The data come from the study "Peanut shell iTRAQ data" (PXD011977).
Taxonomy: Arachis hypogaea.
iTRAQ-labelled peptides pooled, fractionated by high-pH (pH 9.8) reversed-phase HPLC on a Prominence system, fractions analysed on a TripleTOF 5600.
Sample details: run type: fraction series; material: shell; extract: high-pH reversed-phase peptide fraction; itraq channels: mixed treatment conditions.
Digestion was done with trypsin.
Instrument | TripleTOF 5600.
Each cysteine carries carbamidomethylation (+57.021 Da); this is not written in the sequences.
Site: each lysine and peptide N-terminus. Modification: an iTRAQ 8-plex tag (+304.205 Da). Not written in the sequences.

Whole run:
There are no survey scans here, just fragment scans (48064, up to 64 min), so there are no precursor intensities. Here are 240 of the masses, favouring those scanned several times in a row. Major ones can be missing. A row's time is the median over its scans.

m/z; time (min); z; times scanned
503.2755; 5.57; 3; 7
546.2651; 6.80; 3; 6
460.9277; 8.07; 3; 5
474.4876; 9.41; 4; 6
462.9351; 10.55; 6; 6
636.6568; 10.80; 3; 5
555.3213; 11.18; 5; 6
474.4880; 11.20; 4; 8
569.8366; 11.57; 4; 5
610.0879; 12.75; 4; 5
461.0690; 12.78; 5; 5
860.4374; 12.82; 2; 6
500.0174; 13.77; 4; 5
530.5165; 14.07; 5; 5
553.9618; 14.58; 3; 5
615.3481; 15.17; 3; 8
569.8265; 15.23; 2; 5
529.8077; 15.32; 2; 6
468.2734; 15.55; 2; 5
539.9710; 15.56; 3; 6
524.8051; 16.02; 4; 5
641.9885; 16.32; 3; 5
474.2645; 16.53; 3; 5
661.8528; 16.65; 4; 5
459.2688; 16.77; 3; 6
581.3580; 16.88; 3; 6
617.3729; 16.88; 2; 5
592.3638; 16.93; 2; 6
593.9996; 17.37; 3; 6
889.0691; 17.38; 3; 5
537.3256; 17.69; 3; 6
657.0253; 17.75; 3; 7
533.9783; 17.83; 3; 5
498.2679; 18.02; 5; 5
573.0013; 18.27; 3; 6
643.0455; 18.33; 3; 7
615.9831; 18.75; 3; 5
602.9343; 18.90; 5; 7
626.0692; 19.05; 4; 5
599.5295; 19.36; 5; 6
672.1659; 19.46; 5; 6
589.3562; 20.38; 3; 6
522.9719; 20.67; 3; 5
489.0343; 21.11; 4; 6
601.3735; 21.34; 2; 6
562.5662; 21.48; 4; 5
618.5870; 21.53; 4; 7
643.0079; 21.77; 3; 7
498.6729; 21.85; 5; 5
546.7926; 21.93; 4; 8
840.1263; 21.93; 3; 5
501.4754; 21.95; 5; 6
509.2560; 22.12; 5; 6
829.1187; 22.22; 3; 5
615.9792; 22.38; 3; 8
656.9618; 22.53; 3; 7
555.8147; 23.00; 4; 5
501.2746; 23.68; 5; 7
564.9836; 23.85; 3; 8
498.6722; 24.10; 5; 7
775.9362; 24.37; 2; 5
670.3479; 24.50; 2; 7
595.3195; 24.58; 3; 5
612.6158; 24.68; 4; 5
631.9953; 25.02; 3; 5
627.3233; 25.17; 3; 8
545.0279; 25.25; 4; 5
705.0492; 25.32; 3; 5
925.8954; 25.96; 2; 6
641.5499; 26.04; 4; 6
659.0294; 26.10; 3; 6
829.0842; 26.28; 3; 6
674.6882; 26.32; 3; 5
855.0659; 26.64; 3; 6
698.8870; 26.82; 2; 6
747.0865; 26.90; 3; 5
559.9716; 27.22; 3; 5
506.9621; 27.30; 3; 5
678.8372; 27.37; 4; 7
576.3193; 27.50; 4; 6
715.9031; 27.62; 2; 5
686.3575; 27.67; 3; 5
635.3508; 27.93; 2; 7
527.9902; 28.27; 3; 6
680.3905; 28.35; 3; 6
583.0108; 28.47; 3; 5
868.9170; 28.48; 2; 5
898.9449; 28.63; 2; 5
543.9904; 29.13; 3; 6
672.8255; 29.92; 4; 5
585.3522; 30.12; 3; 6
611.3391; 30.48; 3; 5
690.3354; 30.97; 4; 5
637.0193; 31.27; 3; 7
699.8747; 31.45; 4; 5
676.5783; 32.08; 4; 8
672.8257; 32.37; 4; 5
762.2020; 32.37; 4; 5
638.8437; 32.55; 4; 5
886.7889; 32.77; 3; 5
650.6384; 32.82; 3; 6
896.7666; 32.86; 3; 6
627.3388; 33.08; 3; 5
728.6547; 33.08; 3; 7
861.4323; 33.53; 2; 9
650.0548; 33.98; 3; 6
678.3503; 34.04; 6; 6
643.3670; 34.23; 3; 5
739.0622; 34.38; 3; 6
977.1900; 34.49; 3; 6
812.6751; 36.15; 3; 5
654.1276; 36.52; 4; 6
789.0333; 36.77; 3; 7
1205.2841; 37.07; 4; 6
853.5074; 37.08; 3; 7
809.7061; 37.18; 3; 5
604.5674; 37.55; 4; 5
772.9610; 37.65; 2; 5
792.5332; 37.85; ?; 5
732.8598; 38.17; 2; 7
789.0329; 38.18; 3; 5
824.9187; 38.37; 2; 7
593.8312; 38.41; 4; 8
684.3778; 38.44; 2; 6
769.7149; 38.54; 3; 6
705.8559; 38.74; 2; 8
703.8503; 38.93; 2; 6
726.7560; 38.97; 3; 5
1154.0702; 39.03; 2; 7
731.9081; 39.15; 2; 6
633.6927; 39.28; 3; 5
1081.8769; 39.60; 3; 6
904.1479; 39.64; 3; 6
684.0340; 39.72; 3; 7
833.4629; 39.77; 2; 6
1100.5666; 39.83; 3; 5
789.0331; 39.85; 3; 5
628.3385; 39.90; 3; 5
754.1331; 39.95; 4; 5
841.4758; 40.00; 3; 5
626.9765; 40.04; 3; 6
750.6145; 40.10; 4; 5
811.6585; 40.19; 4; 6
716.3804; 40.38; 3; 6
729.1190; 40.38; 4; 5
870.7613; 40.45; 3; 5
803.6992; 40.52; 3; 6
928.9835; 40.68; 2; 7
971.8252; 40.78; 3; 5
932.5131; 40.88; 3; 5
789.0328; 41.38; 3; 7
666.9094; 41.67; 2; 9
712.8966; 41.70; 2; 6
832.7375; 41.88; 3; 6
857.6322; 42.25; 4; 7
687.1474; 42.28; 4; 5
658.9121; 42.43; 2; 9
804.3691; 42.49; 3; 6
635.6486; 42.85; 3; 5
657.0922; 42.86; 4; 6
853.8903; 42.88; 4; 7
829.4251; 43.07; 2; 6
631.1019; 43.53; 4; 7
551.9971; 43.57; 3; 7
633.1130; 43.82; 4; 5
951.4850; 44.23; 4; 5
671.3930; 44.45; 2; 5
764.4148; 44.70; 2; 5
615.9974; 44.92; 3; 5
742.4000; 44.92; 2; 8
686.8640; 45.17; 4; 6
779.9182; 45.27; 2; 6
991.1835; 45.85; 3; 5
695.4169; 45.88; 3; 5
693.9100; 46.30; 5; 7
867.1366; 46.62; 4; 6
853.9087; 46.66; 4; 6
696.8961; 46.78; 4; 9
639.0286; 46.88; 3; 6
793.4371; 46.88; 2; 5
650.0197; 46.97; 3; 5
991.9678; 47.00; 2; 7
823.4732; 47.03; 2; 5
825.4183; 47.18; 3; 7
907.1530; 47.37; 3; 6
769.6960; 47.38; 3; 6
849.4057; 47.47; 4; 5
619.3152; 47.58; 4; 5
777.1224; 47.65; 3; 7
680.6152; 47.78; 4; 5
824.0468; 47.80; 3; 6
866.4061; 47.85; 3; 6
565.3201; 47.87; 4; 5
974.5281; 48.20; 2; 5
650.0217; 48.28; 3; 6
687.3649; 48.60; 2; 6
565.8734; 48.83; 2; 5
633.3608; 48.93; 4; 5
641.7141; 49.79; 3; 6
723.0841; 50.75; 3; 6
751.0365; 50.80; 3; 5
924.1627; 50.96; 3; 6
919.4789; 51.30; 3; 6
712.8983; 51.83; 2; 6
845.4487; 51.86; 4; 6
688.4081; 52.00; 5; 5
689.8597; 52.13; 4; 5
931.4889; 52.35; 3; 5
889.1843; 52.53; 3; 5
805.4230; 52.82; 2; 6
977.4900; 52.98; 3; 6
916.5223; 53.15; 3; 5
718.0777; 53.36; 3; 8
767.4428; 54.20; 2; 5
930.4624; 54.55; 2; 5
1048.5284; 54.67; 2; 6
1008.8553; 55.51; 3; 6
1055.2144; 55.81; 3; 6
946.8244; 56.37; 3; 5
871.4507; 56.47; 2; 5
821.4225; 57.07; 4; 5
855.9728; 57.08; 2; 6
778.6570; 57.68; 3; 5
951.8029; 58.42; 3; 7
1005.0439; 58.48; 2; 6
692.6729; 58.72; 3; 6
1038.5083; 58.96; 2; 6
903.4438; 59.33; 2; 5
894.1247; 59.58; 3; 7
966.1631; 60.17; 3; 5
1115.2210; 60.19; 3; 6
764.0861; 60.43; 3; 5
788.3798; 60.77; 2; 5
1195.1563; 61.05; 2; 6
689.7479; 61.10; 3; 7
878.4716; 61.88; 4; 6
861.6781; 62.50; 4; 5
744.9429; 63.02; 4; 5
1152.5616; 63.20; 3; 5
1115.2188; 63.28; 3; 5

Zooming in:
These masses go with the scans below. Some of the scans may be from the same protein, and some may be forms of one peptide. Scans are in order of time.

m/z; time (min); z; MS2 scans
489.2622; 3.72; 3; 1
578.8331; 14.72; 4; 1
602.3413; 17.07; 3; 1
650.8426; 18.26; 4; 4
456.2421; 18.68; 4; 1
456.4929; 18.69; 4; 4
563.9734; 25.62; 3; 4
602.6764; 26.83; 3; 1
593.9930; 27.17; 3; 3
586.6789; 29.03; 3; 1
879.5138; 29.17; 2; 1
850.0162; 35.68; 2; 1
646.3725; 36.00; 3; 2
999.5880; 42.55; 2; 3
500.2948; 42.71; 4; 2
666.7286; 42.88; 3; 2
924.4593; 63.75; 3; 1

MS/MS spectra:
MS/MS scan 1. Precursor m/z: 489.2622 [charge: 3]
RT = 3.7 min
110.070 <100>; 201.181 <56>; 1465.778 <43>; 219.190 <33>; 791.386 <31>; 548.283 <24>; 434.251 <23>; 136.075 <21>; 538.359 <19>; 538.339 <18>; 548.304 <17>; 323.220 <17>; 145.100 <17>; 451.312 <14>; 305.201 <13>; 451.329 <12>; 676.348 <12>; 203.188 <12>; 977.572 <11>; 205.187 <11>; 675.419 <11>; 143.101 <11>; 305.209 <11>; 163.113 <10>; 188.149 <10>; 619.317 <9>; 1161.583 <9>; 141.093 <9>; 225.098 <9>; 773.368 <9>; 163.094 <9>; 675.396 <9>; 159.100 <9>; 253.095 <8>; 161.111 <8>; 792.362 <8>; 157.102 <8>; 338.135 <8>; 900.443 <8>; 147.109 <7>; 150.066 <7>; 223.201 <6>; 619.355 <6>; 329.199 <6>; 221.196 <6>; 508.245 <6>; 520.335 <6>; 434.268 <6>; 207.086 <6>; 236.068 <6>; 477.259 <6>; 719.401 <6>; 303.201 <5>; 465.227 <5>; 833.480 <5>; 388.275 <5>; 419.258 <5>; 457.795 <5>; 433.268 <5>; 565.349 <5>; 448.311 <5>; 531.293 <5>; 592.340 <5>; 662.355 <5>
ID: ENAGDHSK [0.75]; else other [0.25]
Fragment assignments: 451.312 = y1+ +K | 538.359 = y2+ +S | 675.419 = y3+ +H | 434.251 = b1+ +E | 548.304 = b2+ +N | 676.348 = b4+ +AG | 791.386 = b5+ +D | 508.245 = b7++ +HS | 520.335 = y2-H2O+ | 329.199 = y3-H2O++ | 773.368 = b5-H2O+ | 110.070 = imm. H

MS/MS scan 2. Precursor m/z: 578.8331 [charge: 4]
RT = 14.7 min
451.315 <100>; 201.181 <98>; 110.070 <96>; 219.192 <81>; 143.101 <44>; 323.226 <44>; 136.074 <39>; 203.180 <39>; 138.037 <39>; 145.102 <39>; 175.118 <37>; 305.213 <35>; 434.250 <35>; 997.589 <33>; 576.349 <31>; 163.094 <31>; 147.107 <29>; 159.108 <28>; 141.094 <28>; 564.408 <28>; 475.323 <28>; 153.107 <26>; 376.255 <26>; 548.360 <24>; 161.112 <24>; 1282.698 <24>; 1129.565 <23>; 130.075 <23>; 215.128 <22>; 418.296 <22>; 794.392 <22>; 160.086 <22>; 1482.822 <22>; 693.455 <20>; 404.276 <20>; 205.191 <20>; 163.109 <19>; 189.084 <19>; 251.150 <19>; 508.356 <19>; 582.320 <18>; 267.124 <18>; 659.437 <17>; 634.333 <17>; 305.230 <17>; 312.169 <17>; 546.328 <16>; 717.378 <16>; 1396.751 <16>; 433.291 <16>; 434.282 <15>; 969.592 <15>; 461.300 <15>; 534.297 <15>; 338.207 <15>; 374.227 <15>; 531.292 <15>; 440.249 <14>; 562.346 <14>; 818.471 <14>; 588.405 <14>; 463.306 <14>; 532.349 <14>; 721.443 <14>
ID: EMKPGMLSHELK [0.85]; else other [0.15]
Fragment assignments: 451.315 = y1+ +K | 564.408 = y2+ +L | 693.455 = y3+ +E | 434.250 = b1+ +E | 997.589 = b3+ +MK | 576.349 = b5++ +PG | 1282.698 = b6+ +M | 1482.822 = b8+ +LS | 434.282 = y1-NH3+ | 969.592 = a3+ | 110.070 = imm. H | 305.213 = whole tag

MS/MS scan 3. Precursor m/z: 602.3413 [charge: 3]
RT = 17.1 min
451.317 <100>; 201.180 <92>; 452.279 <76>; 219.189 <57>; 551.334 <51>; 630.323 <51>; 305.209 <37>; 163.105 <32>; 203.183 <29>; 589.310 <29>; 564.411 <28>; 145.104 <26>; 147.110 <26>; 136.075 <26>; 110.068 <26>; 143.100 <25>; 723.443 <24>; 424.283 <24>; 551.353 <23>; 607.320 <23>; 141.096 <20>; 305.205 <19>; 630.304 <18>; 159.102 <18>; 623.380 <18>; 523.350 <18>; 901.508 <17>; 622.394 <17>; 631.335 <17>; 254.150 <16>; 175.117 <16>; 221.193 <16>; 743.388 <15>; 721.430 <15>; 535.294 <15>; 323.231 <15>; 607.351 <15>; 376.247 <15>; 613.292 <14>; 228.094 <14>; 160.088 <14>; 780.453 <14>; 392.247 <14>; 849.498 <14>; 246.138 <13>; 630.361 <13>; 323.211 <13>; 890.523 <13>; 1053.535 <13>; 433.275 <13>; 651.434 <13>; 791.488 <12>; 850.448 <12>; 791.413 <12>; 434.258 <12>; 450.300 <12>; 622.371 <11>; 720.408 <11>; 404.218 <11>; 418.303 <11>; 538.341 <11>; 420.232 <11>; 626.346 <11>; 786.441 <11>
ID: FVATGSADTSIK [0.95]
Fragment assignments: 451.317 = y1+ +K | 564.411 = y2+ +I | 651.434 = y3+ +S | 434.258 = y5++ +DT | 452.279 = b1+ +F | 551.353 = b2+ +V | 622.394 = b3+ +A | 723.443 = b4+ +T | 780.453 = b5+ +G | 1053.535 = b8+ +SAD | 849.498 = y5-H2O+ | 424.283 = a1+ | 523.350 = a2+

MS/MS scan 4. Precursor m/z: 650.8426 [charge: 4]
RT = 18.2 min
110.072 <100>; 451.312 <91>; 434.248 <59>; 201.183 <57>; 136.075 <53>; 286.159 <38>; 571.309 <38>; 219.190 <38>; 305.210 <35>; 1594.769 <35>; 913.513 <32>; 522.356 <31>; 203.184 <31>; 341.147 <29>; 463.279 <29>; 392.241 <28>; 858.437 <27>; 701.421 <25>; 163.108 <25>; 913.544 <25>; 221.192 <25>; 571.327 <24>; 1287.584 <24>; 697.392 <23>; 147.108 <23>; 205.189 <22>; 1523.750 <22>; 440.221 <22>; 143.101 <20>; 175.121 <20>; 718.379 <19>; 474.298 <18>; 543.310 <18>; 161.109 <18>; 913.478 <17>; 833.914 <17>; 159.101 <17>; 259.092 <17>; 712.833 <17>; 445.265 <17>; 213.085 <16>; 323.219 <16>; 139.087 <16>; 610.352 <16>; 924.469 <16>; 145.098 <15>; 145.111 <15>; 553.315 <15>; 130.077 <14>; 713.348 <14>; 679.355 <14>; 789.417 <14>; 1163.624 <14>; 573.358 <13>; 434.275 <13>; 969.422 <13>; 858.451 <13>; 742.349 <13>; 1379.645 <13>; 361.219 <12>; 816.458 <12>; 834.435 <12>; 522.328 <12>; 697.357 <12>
ID: SAFSPEYSNHVAAVANEAK [0.99]
Fragment assignments: 451.312 = y1+ +K | 522.356 = y2+ +A | 713.348 = y17+++ | 392.241 = b1+ +S | 463.279 = b2+ +A | 610.352 = b3+ +F | 697.392 = b4+ +S | 1287.584 = b9+ | 712.833 = b10++ +H | 1523.750 = b11+ +V | 1594.769 = b12+ +A | 445.265 = b2-H2O+ | 679.355 = b4-H2O+ | 110.072 = imm. H | 136.075 = imm. Y | 305.210 = whole tag

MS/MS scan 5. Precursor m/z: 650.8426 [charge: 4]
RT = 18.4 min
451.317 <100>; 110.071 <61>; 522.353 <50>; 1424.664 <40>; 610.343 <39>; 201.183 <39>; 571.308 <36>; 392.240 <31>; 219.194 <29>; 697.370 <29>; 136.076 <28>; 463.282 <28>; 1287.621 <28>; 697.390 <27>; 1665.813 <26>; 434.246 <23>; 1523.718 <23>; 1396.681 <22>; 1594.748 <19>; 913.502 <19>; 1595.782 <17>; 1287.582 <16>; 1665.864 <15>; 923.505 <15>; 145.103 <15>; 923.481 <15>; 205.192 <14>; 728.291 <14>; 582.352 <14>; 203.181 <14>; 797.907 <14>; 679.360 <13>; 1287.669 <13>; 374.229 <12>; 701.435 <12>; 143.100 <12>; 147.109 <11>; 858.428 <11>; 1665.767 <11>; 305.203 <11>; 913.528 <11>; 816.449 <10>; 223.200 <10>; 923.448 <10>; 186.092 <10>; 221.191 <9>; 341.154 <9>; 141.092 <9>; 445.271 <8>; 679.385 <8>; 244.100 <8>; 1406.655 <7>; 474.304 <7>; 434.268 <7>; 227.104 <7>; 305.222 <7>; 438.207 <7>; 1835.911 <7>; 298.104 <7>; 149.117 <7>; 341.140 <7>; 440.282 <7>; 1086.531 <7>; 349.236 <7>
The same precursor as scan 4 and at about the same time. The peaks in common include scan 4's b1+, b2+, b3+, b4+, b11+, y1+ and y2+.
ID: SAFSPEYSNHVAAVANEAK [0.99]
Fragment assignments: 451.317 = y1+ +K | 522.353 = y2+ +A | 392.240 = b1+ +S | 463.282 = b2+ +A | 610.343 = b3+ +F | 697.390 = b4+ +S | 923.481 = b6+ +PE | 1086.531 = b7+ +Y | 1287.621 = b9+ +SN | 1424.664 = b10+ +H | 1523.718 = b11+ +V | 797.907 = b12++ +A | 1665.813 = b13+ +A | 1835.911 = b15+ +VA | 445.271 = b2-H2O+ | 679.360 = b4-H2O+ | 1406.655 = b10-H2O+ | 582.352 = a3+ | 1396.681 = a10+ | 438.207 = int. SNHV | 110.071 = imm. H | 136.076 = imm. Y

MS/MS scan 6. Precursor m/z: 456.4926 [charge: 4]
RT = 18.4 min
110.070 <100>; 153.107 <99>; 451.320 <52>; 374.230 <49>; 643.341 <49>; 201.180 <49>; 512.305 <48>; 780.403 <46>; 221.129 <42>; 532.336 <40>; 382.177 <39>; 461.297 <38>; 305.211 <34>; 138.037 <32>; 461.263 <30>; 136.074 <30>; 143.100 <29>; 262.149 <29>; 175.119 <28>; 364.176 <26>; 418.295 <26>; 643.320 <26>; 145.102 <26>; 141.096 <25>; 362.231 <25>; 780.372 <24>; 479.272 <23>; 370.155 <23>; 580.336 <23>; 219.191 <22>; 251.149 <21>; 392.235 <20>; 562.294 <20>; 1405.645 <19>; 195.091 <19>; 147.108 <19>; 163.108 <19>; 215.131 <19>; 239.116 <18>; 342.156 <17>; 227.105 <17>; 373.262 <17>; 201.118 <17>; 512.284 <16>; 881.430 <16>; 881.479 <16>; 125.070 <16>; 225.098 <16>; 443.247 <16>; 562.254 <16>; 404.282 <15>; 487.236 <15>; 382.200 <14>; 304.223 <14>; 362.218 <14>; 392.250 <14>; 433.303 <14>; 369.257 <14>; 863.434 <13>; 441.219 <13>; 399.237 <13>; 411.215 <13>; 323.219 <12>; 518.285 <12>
ID: SSTLTFTHMLHSR picked at isotope +1 [0.99]
Fragment assignments: 175.119 = y1+ +R | 262.149 = y2+ +S | 512.284 = y4+ +LH | 643.341 = y5+ +M | 780.403 = y6+ +H | 881.430 = y7+ +T | 441.219 = y7++ | 392.250 = b1+ +S | 479.272 = b2+ +S | 382.177 = y3-NH3+ | 863.434 = y7-H2O+ | 461.263 = b2-H2O+ | 370.155 = int. THM | 110.070 = imm. H | 305.211 = whole tag

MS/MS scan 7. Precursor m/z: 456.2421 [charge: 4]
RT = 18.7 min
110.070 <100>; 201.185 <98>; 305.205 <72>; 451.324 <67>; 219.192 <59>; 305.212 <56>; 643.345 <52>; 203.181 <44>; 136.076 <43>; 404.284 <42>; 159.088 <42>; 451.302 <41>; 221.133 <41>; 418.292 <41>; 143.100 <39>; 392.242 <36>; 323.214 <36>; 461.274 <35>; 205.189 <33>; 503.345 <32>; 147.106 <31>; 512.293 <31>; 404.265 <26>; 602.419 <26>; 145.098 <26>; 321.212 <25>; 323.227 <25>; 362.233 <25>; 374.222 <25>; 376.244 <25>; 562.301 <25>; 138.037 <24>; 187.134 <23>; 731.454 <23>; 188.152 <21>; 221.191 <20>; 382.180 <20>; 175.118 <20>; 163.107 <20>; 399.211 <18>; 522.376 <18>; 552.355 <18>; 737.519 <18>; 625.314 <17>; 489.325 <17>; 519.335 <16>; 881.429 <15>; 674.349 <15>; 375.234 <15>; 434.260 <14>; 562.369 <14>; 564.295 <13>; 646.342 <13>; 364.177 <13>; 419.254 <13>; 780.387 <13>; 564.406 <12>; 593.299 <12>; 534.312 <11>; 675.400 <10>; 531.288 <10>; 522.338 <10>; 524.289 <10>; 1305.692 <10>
ID: SSTLTFTHMLHSR [0.99]
Fragment assignments: 175.118 = y1+ +R | 399.211 = y3+ +HS | 512.293 = y4+ +L | 643.345 = y5+ +M | 780.387 = y6+ +H | 881.429 = y7+ +T | 392.242 = b1+ +S | 382.180 = y3-NH3+ | 625.314 = y5-H2O+ | 461.274 = b2-H2O+ | 675.400 = b4-H2O+ | 110.070 = imm. H | 305.212 = whole tag

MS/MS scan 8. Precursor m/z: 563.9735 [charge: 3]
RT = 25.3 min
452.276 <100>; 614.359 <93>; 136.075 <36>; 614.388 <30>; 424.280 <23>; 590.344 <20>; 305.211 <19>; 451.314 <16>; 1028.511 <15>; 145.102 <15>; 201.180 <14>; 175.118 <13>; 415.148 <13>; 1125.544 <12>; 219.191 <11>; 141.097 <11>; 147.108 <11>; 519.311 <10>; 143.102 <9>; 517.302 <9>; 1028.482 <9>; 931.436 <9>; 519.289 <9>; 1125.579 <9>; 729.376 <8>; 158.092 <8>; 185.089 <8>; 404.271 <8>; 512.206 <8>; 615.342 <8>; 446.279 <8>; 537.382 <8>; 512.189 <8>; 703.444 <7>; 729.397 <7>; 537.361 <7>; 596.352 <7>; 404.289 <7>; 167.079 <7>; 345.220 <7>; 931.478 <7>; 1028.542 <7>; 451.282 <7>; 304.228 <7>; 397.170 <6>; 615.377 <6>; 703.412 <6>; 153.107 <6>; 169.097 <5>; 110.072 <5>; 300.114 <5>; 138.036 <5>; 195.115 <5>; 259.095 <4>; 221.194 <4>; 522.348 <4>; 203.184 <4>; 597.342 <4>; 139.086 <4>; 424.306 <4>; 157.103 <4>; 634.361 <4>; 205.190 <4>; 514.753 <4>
ID: FLPPSDDPATGLR [0.99]
Fragment assignments: 175.118 = y1+ +R | 345.220 = y3+ +GL | 446.279 = y4+ +T | 517.302 = y5+ +A | 614.359 = y6+ +P | 729.397 = y7+ +D | 931.436 = y9+ +SD | 1028.511 = y10+ +P | 514.753 = y10++ | 1125.544 = y11+ +P | 452.276 = b1+ +F | 158.092 = y1-NH3+ | 596.352 = y6-H2O+ | 597.342 = y6-NH3+ | 424.280 = a1+ | 537.361 = a2+ | 167.079 = int. PS-H2O | 169.097 = int. PA | 185.089 = int. PS | 300.114 = int. PSD | 397.170 = int. PPSD | 305.211 = whole tag

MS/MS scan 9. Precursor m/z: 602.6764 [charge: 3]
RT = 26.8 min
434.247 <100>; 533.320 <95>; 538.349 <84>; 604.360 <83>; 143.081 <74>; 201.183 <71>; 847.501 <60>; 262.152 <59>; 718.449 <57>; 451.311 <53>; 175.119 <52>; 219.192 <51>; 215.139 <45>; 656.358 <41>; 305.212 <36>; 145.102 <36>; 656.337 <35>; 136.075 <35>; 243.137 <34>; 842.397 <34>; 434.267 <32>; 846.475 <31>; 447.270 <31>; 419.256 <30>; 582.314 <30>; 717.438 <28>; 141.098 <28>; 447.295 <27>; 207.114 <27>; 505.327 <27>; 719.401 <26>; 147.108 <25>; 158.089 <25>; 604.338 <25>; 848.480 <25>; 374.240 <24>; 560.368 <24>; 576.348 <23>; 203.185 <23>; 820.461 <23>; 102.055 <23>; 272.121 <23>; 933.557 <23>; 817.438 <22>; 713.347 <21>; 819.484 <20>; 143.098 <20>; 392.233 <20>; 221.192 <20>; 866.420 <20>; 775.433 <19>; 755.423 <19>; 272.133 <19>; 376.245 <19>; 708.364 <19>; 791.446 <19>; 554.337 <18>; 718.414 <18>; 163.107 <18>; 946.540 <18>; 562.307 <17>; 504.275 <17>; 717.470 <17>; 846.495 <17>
ID: SLASQFLVPQNAAR [0.55]; else other [0.45]
Fragment assignments: 175.119 = y1+ +R | 656.358 = y6+ | 755.423 = y7+ +V | 505.327 = b2+ +SL | 791.446 = b5+ +ASQ | 158.089 = y1-NH3+ | 305.212 = whole tag

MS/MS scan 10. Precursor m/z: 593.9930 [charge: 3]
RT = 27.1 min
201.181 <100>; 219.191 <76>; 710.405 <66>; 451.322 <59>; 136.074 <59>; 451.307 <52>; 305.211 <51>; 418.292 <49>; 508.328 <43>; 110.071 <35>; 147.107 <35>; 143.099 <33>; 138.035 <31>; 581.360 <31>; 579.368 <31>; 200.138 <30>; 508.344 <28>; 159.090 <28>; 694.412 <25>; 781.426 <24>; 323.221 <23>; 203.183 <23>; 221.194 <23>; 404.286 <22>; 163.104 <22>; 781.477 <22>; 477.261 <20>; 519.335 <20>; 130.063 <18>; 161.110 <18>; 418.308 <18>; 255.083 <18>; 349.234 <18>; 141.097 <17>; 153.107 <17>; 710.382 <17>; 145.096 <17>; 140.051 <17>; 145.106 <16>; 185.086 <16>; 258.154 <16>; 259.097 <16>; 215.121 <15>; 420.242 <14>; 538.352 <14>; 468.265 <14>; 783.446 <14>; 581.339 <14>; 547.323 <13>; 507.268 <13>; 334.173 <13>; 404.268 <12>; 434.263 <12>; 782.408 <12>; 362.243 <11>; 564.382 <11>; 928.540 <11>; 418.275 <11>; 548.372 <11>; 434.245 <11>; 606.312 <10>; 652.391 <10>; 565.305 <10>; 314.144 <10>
ID: LYEAFSAN[Deamidated]AGK [0.98]
Fragment assignments: 451.322 = y1+ +K | 508.344 = y2+ +G | 579.368 = y3+ +A | 694.412 = y4+ +N[Deamidated] | 418.292 = b1+ +L | 581.360 = b2+ +Y | 710.405 = b3+ +E | 781.426 = b4+ +A | 136.074 = imm. Y | 305.211 = whole tag

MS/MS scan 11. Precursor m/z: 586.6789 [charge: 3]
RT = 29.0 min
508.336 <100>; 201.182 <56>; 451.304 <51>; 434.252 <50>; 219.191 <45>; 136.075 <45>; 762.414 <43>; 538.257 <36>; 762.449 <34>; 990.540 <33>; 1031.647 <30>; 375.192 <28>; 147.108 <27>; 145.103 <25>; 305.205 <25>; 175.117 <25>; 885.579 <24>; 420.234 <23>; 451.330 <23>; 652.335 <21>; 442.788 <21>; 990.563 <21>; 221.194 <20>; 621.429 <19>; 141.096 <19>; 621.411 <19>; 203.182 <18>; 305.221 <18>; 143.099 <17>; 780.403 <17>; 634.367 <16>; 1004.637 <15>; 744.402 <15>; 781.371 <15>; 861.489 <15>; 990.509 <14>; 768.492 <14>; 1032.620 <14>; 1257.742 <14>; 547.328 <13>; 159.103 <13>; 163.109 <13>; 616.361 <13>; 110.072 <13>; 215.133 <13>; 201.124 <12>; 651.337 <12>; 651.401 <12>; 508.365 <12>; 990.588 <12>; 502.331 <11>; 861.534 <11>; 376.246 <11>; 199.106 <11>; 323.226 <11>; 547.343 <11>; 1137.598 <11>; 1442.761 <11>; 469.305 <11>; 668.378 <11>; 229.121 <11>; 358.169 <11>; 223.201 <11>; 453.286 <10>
ID: ELSQVEFLGK [0.99]
Fragment assignments: 508.336 = y2+ +GK | 621.429 = y3+ +L | 768.492 = y4+ +F | 434.252 = b1+ +E | 547.343 = b2+ +L | 634.367 = b3+ +S | 762.414 = b4+ +Q | 861.489 = b5+ +V | 990.540 = b6+ +E | 1137.598 = b7+ +F | 616.361 = b3-H2O+ | 744.402 = b4-H2O+

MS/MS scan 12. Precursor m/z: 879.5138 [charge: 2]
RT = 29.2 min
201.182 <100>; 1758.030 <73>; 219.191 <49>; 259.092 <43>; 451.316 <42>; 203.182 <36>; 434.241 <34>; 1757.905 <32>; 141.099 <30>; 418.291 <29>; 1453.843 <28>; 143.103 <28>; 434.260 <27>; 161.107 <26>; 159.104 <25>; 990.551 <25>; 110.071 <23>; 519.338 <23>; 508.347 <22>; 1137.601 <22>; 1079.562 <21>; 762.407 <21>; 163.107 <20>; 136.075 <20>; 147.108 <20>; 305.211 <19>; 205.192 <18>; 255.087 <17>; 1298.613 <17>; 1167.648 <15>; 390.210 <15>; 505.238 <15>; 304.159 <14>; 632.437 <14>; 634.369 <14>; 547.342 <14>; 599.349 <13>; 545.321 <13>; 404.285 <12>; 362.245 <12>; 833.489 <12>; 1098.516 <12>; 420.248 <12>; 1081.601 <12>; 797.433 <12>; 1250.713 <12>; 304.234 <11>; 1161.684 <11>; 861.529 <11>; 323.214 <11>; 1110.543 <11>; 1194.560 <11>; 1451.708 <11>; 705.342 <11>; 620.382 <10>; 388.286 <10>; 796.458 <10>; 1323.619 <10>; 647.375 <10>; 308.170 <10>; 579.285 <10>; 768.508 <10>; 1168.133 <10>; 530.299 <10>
Same neutral mass as scan 11, at another charge and at about the same time. Shared peaks include that scan's b1+, b2+, b3+, b6+, b7+, y2+ and y4+.
ID: ELSQVEFLGK [0.99]
Fragment assignments: 451.316 = y1+ +K | 508.347 = y2+ +G | 768.508 = y4+ +FL | 434.260 = b1+ +E | 547.342 = b2+ +L | 634.369 = b3+ +S | 990.551 = b6+ +QVE | 1137.601 = b7+ +F | 1250.713 = b8+ +L | 519.338 = a2+ | 1758.030 = prec+

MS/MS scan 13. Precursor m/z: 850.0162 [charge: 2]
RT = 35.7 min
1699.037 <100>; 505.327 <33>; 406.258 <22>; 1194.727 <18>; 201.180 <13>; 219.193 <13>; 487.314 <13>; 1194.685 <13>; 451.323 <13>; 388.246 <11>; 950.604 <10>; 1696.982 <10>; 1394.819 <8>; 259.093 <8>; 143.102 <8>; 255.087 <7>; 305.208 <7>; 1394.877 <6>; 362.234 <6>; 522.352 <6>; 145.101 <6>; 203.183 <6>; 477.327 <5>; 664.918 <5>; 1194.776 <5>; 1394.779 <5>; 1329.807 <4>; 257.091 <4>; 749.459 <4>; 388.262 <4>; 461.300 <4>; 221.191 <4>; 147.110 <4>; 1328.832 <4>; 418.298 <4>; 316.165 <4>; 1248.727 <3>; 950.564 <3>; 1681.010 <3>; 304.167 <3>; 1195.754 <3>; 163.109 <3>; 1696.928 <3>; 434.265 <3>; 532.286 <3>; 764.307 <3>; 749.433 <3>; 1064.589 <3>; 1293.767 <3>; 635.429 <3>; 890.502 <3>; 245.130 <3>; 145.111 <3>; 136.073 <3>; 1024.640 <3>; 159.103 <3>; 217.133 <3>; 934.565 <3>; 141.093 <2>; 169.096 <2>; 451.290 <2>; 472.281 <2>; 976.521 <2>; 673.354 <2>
ID: TVPFPAFLAK [0.99]
Fragment assignments: 451.323 = y1+ +K | 522.352 = y2+ +A | 635.429 = y3+ +L | 950.604 = y6+ +PAF | 1194.727 = y8+ +PF | 1293.767 = y9+ +V | 406.258 = b1+ +T | 505.327 = b2+ +V | 749.459 = b4+ +PF | 1064.589 = b7+ +PAF | 1248.727 = b9+ +LA | 487.314 = b2-H2O+ | 477.327 = a2+ | 1699.037 = prec+ | 316.165 = int. FPA

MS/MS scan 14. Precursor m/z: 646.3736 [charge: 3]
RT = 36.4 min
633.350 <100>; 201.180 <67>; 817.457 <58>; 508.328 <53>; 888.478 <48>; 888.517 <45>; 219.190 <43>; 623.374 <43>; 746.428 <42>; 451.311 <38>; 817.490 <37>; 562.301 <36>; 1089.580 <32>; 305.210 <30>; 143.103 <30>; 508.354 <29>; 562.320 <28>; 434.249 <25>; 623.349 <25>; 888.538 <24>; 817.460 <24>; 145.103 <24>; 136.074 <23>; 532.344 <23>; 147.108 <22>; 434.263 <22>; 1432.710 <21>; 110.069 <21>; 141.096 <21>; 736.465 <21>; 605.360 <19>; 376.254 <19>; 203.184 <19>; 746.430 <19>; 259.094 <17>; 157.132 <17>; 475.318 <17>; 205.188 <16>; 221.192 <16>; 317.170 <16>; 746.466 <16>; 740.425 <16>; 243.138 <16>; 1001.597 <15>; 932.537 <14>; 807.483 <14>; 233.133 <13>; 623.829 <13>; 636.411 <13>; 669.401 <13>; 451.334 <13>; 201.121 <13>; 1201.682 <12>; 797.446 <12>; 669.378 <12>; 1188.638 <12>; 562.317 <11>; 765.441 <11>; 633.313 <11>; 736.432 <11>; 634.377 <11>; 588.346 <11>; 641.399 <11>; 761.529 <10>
ID: EQALAALEAIN[Deamidated]GK [0.98]
Fragment assignments: 451.311 = y1+ +K | 623.374 = y3+ +N[Deamidated]G | 736.465 = y4+ +I | 807.483 = y5+ +A | 434.249 = b1+ +E | 562.317 = b2+ +Q | 633.350 = b3+ +A | 746.430 = b4+ +L | 817.460 = b5+ +A | 888.517 = b6+ +A | 1001.597 = b7+ +L | 1201.682 = b9+ +EA | 605.360 = a3+

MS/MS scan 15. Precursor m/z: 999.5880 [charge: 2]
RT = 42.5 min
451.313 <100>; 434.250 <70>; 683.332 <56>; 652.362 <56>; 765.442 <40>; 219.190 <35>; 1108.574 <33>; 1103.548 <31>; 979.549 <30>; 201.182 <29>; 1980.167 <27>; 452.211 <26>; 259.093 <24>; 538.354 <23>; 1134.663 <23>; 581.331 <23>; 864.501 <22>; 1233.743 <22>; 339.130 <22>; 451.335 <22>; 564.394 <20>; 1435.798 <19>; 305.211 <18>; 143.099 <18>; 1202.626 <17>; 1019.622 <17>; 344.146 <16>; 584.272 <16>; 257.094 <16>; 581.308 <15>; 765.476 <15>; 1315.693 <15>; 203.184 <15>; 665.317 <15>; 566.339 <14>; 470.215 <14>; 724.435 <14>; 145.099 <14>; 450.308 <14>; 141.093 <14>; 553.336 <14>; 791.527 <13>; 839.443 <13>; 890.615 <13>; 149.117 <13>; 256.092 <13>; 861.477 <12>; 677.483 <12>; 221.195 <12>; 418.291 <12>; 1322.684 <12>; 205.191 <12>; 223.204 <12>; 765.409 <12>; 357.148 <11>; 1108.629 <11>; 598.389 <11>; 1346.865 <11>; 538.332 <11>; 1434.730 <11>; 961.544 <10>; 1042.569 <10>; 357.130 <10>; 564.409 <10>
ID: EFALVDEVNIIK [0.99]
Fragment assignments: 451.313 = y1+ +K | 564.409 = y2+ +I | 677.483 = y3+ +I | 791.527 = y4+ +N | 890.615 = y5+ +V | 1019.622 = y6+ +E | 1134.663 = y7+ +D | 1233.743 = y8+ +V | 434.250 = b1+ +E | 581.331 = b2+ +F | 652.362 = b3+ +A | 765.442 = b4+ +L | 864.501 = b5+ +V | 979.549 = b6+ +D | 1108.574 = b7+ +E | 961.544 = b6-H2O+ | 553.336 = a2+ | 344.146 = int. VDE | 305.211 = whole tag

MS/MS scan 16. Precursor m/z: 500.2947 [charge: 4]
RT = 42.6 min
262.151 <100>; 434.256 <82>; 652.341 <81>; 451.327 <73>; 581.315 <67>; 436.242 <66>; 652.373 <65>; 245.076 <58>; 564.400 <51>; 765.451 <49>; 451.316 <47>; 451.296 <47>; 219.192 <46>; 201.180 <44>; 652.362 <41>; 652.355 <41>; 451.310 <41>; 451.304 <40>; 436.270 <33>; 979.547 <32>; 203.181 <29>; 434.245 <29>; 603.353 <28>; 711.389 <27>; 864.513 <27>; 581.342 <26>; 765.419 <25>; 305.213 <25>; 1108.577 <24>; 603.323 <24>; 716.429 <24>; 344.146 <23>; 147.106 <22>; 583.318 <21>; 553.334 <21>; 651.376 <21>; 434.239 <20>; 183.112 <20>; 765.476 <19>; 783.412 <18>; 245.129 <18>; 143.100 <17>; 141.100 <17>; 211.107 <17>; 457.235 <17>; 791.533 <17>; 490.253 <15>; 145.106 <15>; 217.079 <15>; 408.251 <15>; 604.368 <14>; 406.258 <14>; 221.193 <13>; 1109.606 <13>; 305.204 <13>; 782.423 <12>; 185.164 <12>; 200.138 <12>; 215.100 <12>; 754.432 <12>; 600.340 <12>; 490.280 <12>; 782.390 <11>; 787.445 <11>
Same neutral mass as scan 15, in a different charge state and at about the same time. Recurring here: that scan's b3+, b4+, b5+, b6+, b7+, y1+, y2+ and y4+.
ID: EFALVDEVNIIK [0.99]
Fragment assignments: 451.316 = y1+ +K | 564.400 = y2+ +I | 791.533 = y4+ +NI | 434.256 = b1+ +E | 581.315 = b2+ +F | 652.362 = b3+ +A | 765.451 = b4+ +L | 864.513 = b5+ +V | 979.547 = b6+ +D | 1108.577 = b7+ +E | 406.258 = a1+ | 553.334 = a2+ | 344.146 = int. VDE | 305.213 = whole tag

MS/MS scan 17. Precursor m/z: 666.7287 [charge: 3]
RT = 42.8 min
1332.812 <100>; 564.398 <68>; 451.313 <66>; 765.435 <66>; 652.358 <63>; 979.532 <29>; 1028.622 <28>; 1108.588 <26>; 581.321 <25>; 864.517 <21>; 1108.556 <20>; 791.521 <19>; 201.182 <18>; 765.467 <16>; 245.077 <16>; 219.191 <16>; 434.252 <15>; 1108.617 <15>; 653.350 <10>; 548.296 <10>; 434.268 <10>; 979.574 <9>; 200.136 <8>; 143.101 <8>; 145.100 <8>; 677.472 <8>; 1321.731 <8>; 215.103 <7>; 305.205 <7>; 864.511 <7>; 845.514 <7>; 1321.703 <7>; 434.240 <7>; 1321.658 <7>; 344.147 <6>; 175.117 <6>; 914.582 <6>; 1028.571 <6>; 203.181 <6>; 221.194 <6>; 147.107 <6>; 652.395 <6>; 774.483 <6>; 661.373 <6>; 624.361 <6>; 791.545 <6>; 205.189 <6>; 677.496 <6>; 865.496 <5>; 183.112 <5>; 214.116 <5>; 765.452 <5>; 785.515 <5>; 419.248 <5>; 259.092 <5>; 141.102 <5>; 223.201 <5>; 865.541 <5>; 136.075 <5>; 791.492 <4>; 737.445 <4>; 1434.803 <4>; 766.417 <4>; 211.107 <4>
The same neutral mass as scan 15, in a different charge state and at about the same time. The peaks in common include scan 15's b4+, b5+, b6+, b7+, y1+, y2+, y3+ and y4+.
ID: EFALVDEVNIIK [0.99]
Fragment assignments: 451.313 = y1+ +K | 564.398 = y2+ +I | 677.496 = y3+ +I | 791.521 = y4+ +N | 434.252 = b1+ +E | 581.321 = b2+ +F | 652.358 = b3+ +A | 765.452 = b4+ +L | 864.511 = b5+ +V | 979.532 = b6+ +D | 1108.588 = b7+ +E | 1321.703 = b9+ +VN | 1434.803 = b10+ +I | 624.361 = a3+ | 737.445 = a4+ | 344.147 = int. VDE

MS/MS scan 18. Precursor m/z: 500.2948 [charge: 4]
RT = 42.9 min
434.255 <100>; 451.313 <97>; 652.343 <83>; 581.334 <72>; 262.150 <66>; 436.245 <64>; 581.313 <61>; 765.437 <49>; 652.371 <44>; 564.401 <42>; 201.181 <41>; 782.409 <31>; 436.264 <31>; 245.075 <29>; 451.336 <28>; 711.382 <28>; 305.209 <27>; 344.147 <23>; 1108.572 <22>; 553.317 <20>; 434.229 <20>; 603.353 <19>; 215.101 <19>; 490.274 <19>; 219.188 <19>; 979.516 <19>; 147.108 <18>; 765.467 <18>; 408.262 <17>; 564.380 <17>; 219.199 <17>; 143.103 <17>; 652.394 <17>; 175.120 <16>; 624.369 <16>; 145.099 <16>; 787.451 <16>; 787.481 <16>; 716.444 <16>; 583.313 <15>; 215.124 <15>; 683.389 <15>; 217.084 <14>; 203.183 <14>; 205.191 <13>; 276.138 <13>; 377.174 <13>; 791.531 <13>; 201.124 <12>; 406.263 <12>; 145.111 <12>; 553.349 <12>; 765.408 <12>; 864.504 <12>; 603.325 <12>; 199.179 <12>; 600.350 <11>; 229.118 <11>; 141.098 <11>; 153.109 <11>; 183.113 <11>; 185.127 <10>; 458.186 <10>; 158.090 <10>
The same precursor as scan 16 and at about the same time. Shared peaks include scan 16's b2+, b3+, b4+, b5+, b7+, y1+, y2+ and y4+.
ID: EFALVDEVNIIK [0.99]
Fragment assignments: 451.313 = y1+ +K | 564.401 = y2+ +I | 791.531 = y4+ +NI | 434.255 = b1+ +E | 581.313 = b2+ +F | 652.371 = b3+ +A | 765.437 = b4+ +L | 864.504 = b5+ +V | 979.516 = b6+ +D | 1108.572 = b7+ +E | 406.263 = a1+ | 553.317 = a2+ | 624.369 = a3+ | 458.186 = int. DEVN | 305.209 = whole tag

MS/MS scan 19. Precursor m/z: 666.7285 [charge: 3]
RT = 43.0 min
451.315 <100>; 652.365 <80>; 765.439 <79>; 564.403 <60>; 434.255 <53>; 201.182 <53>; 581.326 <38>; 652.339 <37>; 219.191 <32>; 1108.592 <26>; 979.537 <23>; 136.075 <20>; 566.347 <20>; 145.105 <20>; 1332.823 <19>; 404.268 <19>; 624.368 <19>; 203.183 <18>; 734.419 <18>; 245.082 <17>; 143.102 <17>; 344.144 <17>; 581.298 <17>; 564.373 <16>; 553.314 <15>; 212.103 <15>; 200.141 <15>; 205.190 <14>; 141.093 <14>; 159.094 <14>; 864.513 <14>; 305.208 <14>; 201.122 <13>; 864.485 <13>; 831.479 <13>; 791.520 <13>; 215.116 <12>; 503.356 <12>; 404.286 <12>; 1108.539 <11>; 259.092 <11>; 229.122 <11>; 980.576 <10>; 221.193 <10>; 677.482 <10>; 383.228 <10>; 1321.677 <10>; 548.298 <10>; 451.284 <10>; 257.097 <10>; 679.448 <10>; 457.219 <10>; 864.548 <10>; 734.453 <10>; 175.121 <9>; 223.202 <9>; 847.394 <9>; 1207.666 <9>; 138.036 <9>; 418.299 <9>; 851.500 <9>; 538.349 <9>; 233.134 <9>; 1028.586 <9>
Same precursor as scan 17 and at about the same time. Shared peaks include scan 17's b5+, b6+, b7+, b9+, y1+, y2+, y3+ and y4+.
ID: EFALVDEVNIIK [0.99]
Fragment assignments: 451.315 = y1+ +K | 564.403 = y2+ +I | 677.482 = y3+ +I | 791.520 = y4+ +N | 434.255 = b1+ +E | 581.326 = b2+ +F | 652.365 = b3+ +A | 765.439 = b4+ +L | 864.513 = b5+ +V | 979.537 = b6+ +D | 1108.592 = b7+ +E | 1207.666 = b8+ +V | 1321.677 = b9+ +N | 624.368 = a3+ | 344.144 = int. VDE

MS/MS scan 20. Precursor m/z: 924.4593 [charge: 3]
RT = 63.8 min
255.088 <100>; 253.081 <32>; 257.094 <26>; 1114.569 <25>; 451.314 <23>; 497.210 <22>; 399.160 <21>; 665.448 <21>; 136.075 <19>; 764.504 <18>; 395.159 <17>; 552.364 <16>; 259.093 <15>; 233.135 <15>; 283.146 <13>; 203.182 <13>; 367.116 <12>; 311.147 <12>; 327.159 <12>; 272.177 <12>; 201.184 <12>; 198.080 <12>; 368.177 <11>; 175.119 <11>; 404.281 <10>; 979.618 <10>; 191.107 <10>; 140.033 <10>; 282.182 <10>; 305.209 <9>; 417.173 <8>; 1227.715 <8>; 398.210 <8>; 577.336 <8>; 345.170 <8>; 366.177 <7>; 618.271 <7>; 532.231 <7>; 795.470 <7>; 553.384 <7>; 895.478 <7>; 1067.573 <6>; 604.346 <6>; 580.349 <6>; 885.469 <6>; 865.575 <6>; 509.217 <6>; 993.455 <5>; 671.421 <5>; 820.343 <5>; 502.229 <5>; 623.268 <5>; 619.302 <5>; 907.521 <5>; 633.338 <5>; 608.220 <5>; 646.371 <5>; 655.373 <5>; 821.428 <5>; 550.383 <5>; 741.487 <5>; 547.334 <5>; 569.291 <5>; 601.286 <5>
ID: unknown

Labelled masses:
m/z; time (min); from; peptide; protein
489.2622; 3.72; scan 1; ENAGDHSK (uncertain); Stress-response A/B barrel domain-containing protein (A0A445EPH2), if the peptide is right
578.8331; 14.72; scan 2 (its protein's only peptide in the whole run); EMKPGMLSHELK; PSP proline-rich domain-containing protein (A0A444WYE0) (rests on one peptide)
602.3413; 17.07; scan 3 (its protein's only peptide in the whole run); FVATGSADTSIK; Cleavage stimulation factor 50 kDa subunit (A0A444X7L1) (rests on one peptide)
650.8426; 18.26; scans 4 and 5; SAFSPEYSNHVAAVANEAK; Alpha/beta hydrolase fold-3 domain-containing protein (A0A444X3C5)
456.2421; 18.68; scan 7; SSTLTFTHMLHSR; Stress-response A/B barrel domain-containing protein (A0A445EPH2)
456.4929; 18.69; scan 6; SSTLTFTHMLHSR picked at isotope +1; Stress-response A/B barrel domain-containing protein (A0A445EPH2)
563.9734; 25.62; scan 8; FLPPSDDPATGLR; Alpha/beta hydrolase fold-3 domain-containing protein (A0A444X3C5)
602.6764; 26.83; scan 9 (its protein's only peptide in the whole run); SLASQFLVPQNAAR (uncertain); SCP domain-containing protein (A0A445AV93), if the peptide is right (rests on one peptide)
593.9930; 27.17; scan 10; LYEAFSAN[Deamidated]AGK; Allene oxide synthase (A0A445B0S3)
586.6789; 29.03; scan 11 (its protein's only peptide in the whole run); ELSQVEFLGK; Adenylosuccinate lyase (A0A444Y1C4) (rests on one peptide)
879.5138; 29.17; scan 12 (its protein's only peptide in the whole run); ELSQVEFLGK; Adenylosuccinate lyase (A0A444Y1C4) (rests on one peptide)
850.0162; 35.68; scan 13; TVPFPAFLAK; Allene oxide synthase (A0A445B0S3)
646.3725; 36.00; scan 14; EQALAALEAIN[Deamidated]GK; RRM domain-containing protein (A0A444YI73)
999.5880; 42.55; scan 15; EFALVDEVNIIK; RRM domain-containing protein (A0A444YI73)
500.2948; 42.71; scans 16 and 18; EFALVDEVNIIK; RRM domain-containing protein (A0A444YI73)
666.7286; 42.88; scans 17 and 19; EFALVDEVNIIK; RRM domain-containing protein (A0A444YI73)
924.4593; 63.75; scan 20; unassigned; -

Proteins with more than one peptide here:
- Scans 4, 5 and 8: 2 peptides of Alpha/beta hydrolase fold-3 domain-containing protein (Ahy_B10g103163, A0A444X3C5). These scans cover residues 35-47 and 89-107 of its 305 residues.
- Scans 10 and 13: 2 peptides of Allene oxide synthase (Ahy_A10g046823, A0A445B0S3). These scans cover residues 235-244 and 250-260 of its 484 residues.
- Scans 14, 15, 16, 17, 18 and 19: 2 peptides of RRM domain-containing protein (Ahy_A06g026968, A0A444YI73). These scans cover residues 37-48 and 154-166 of its 432 residues.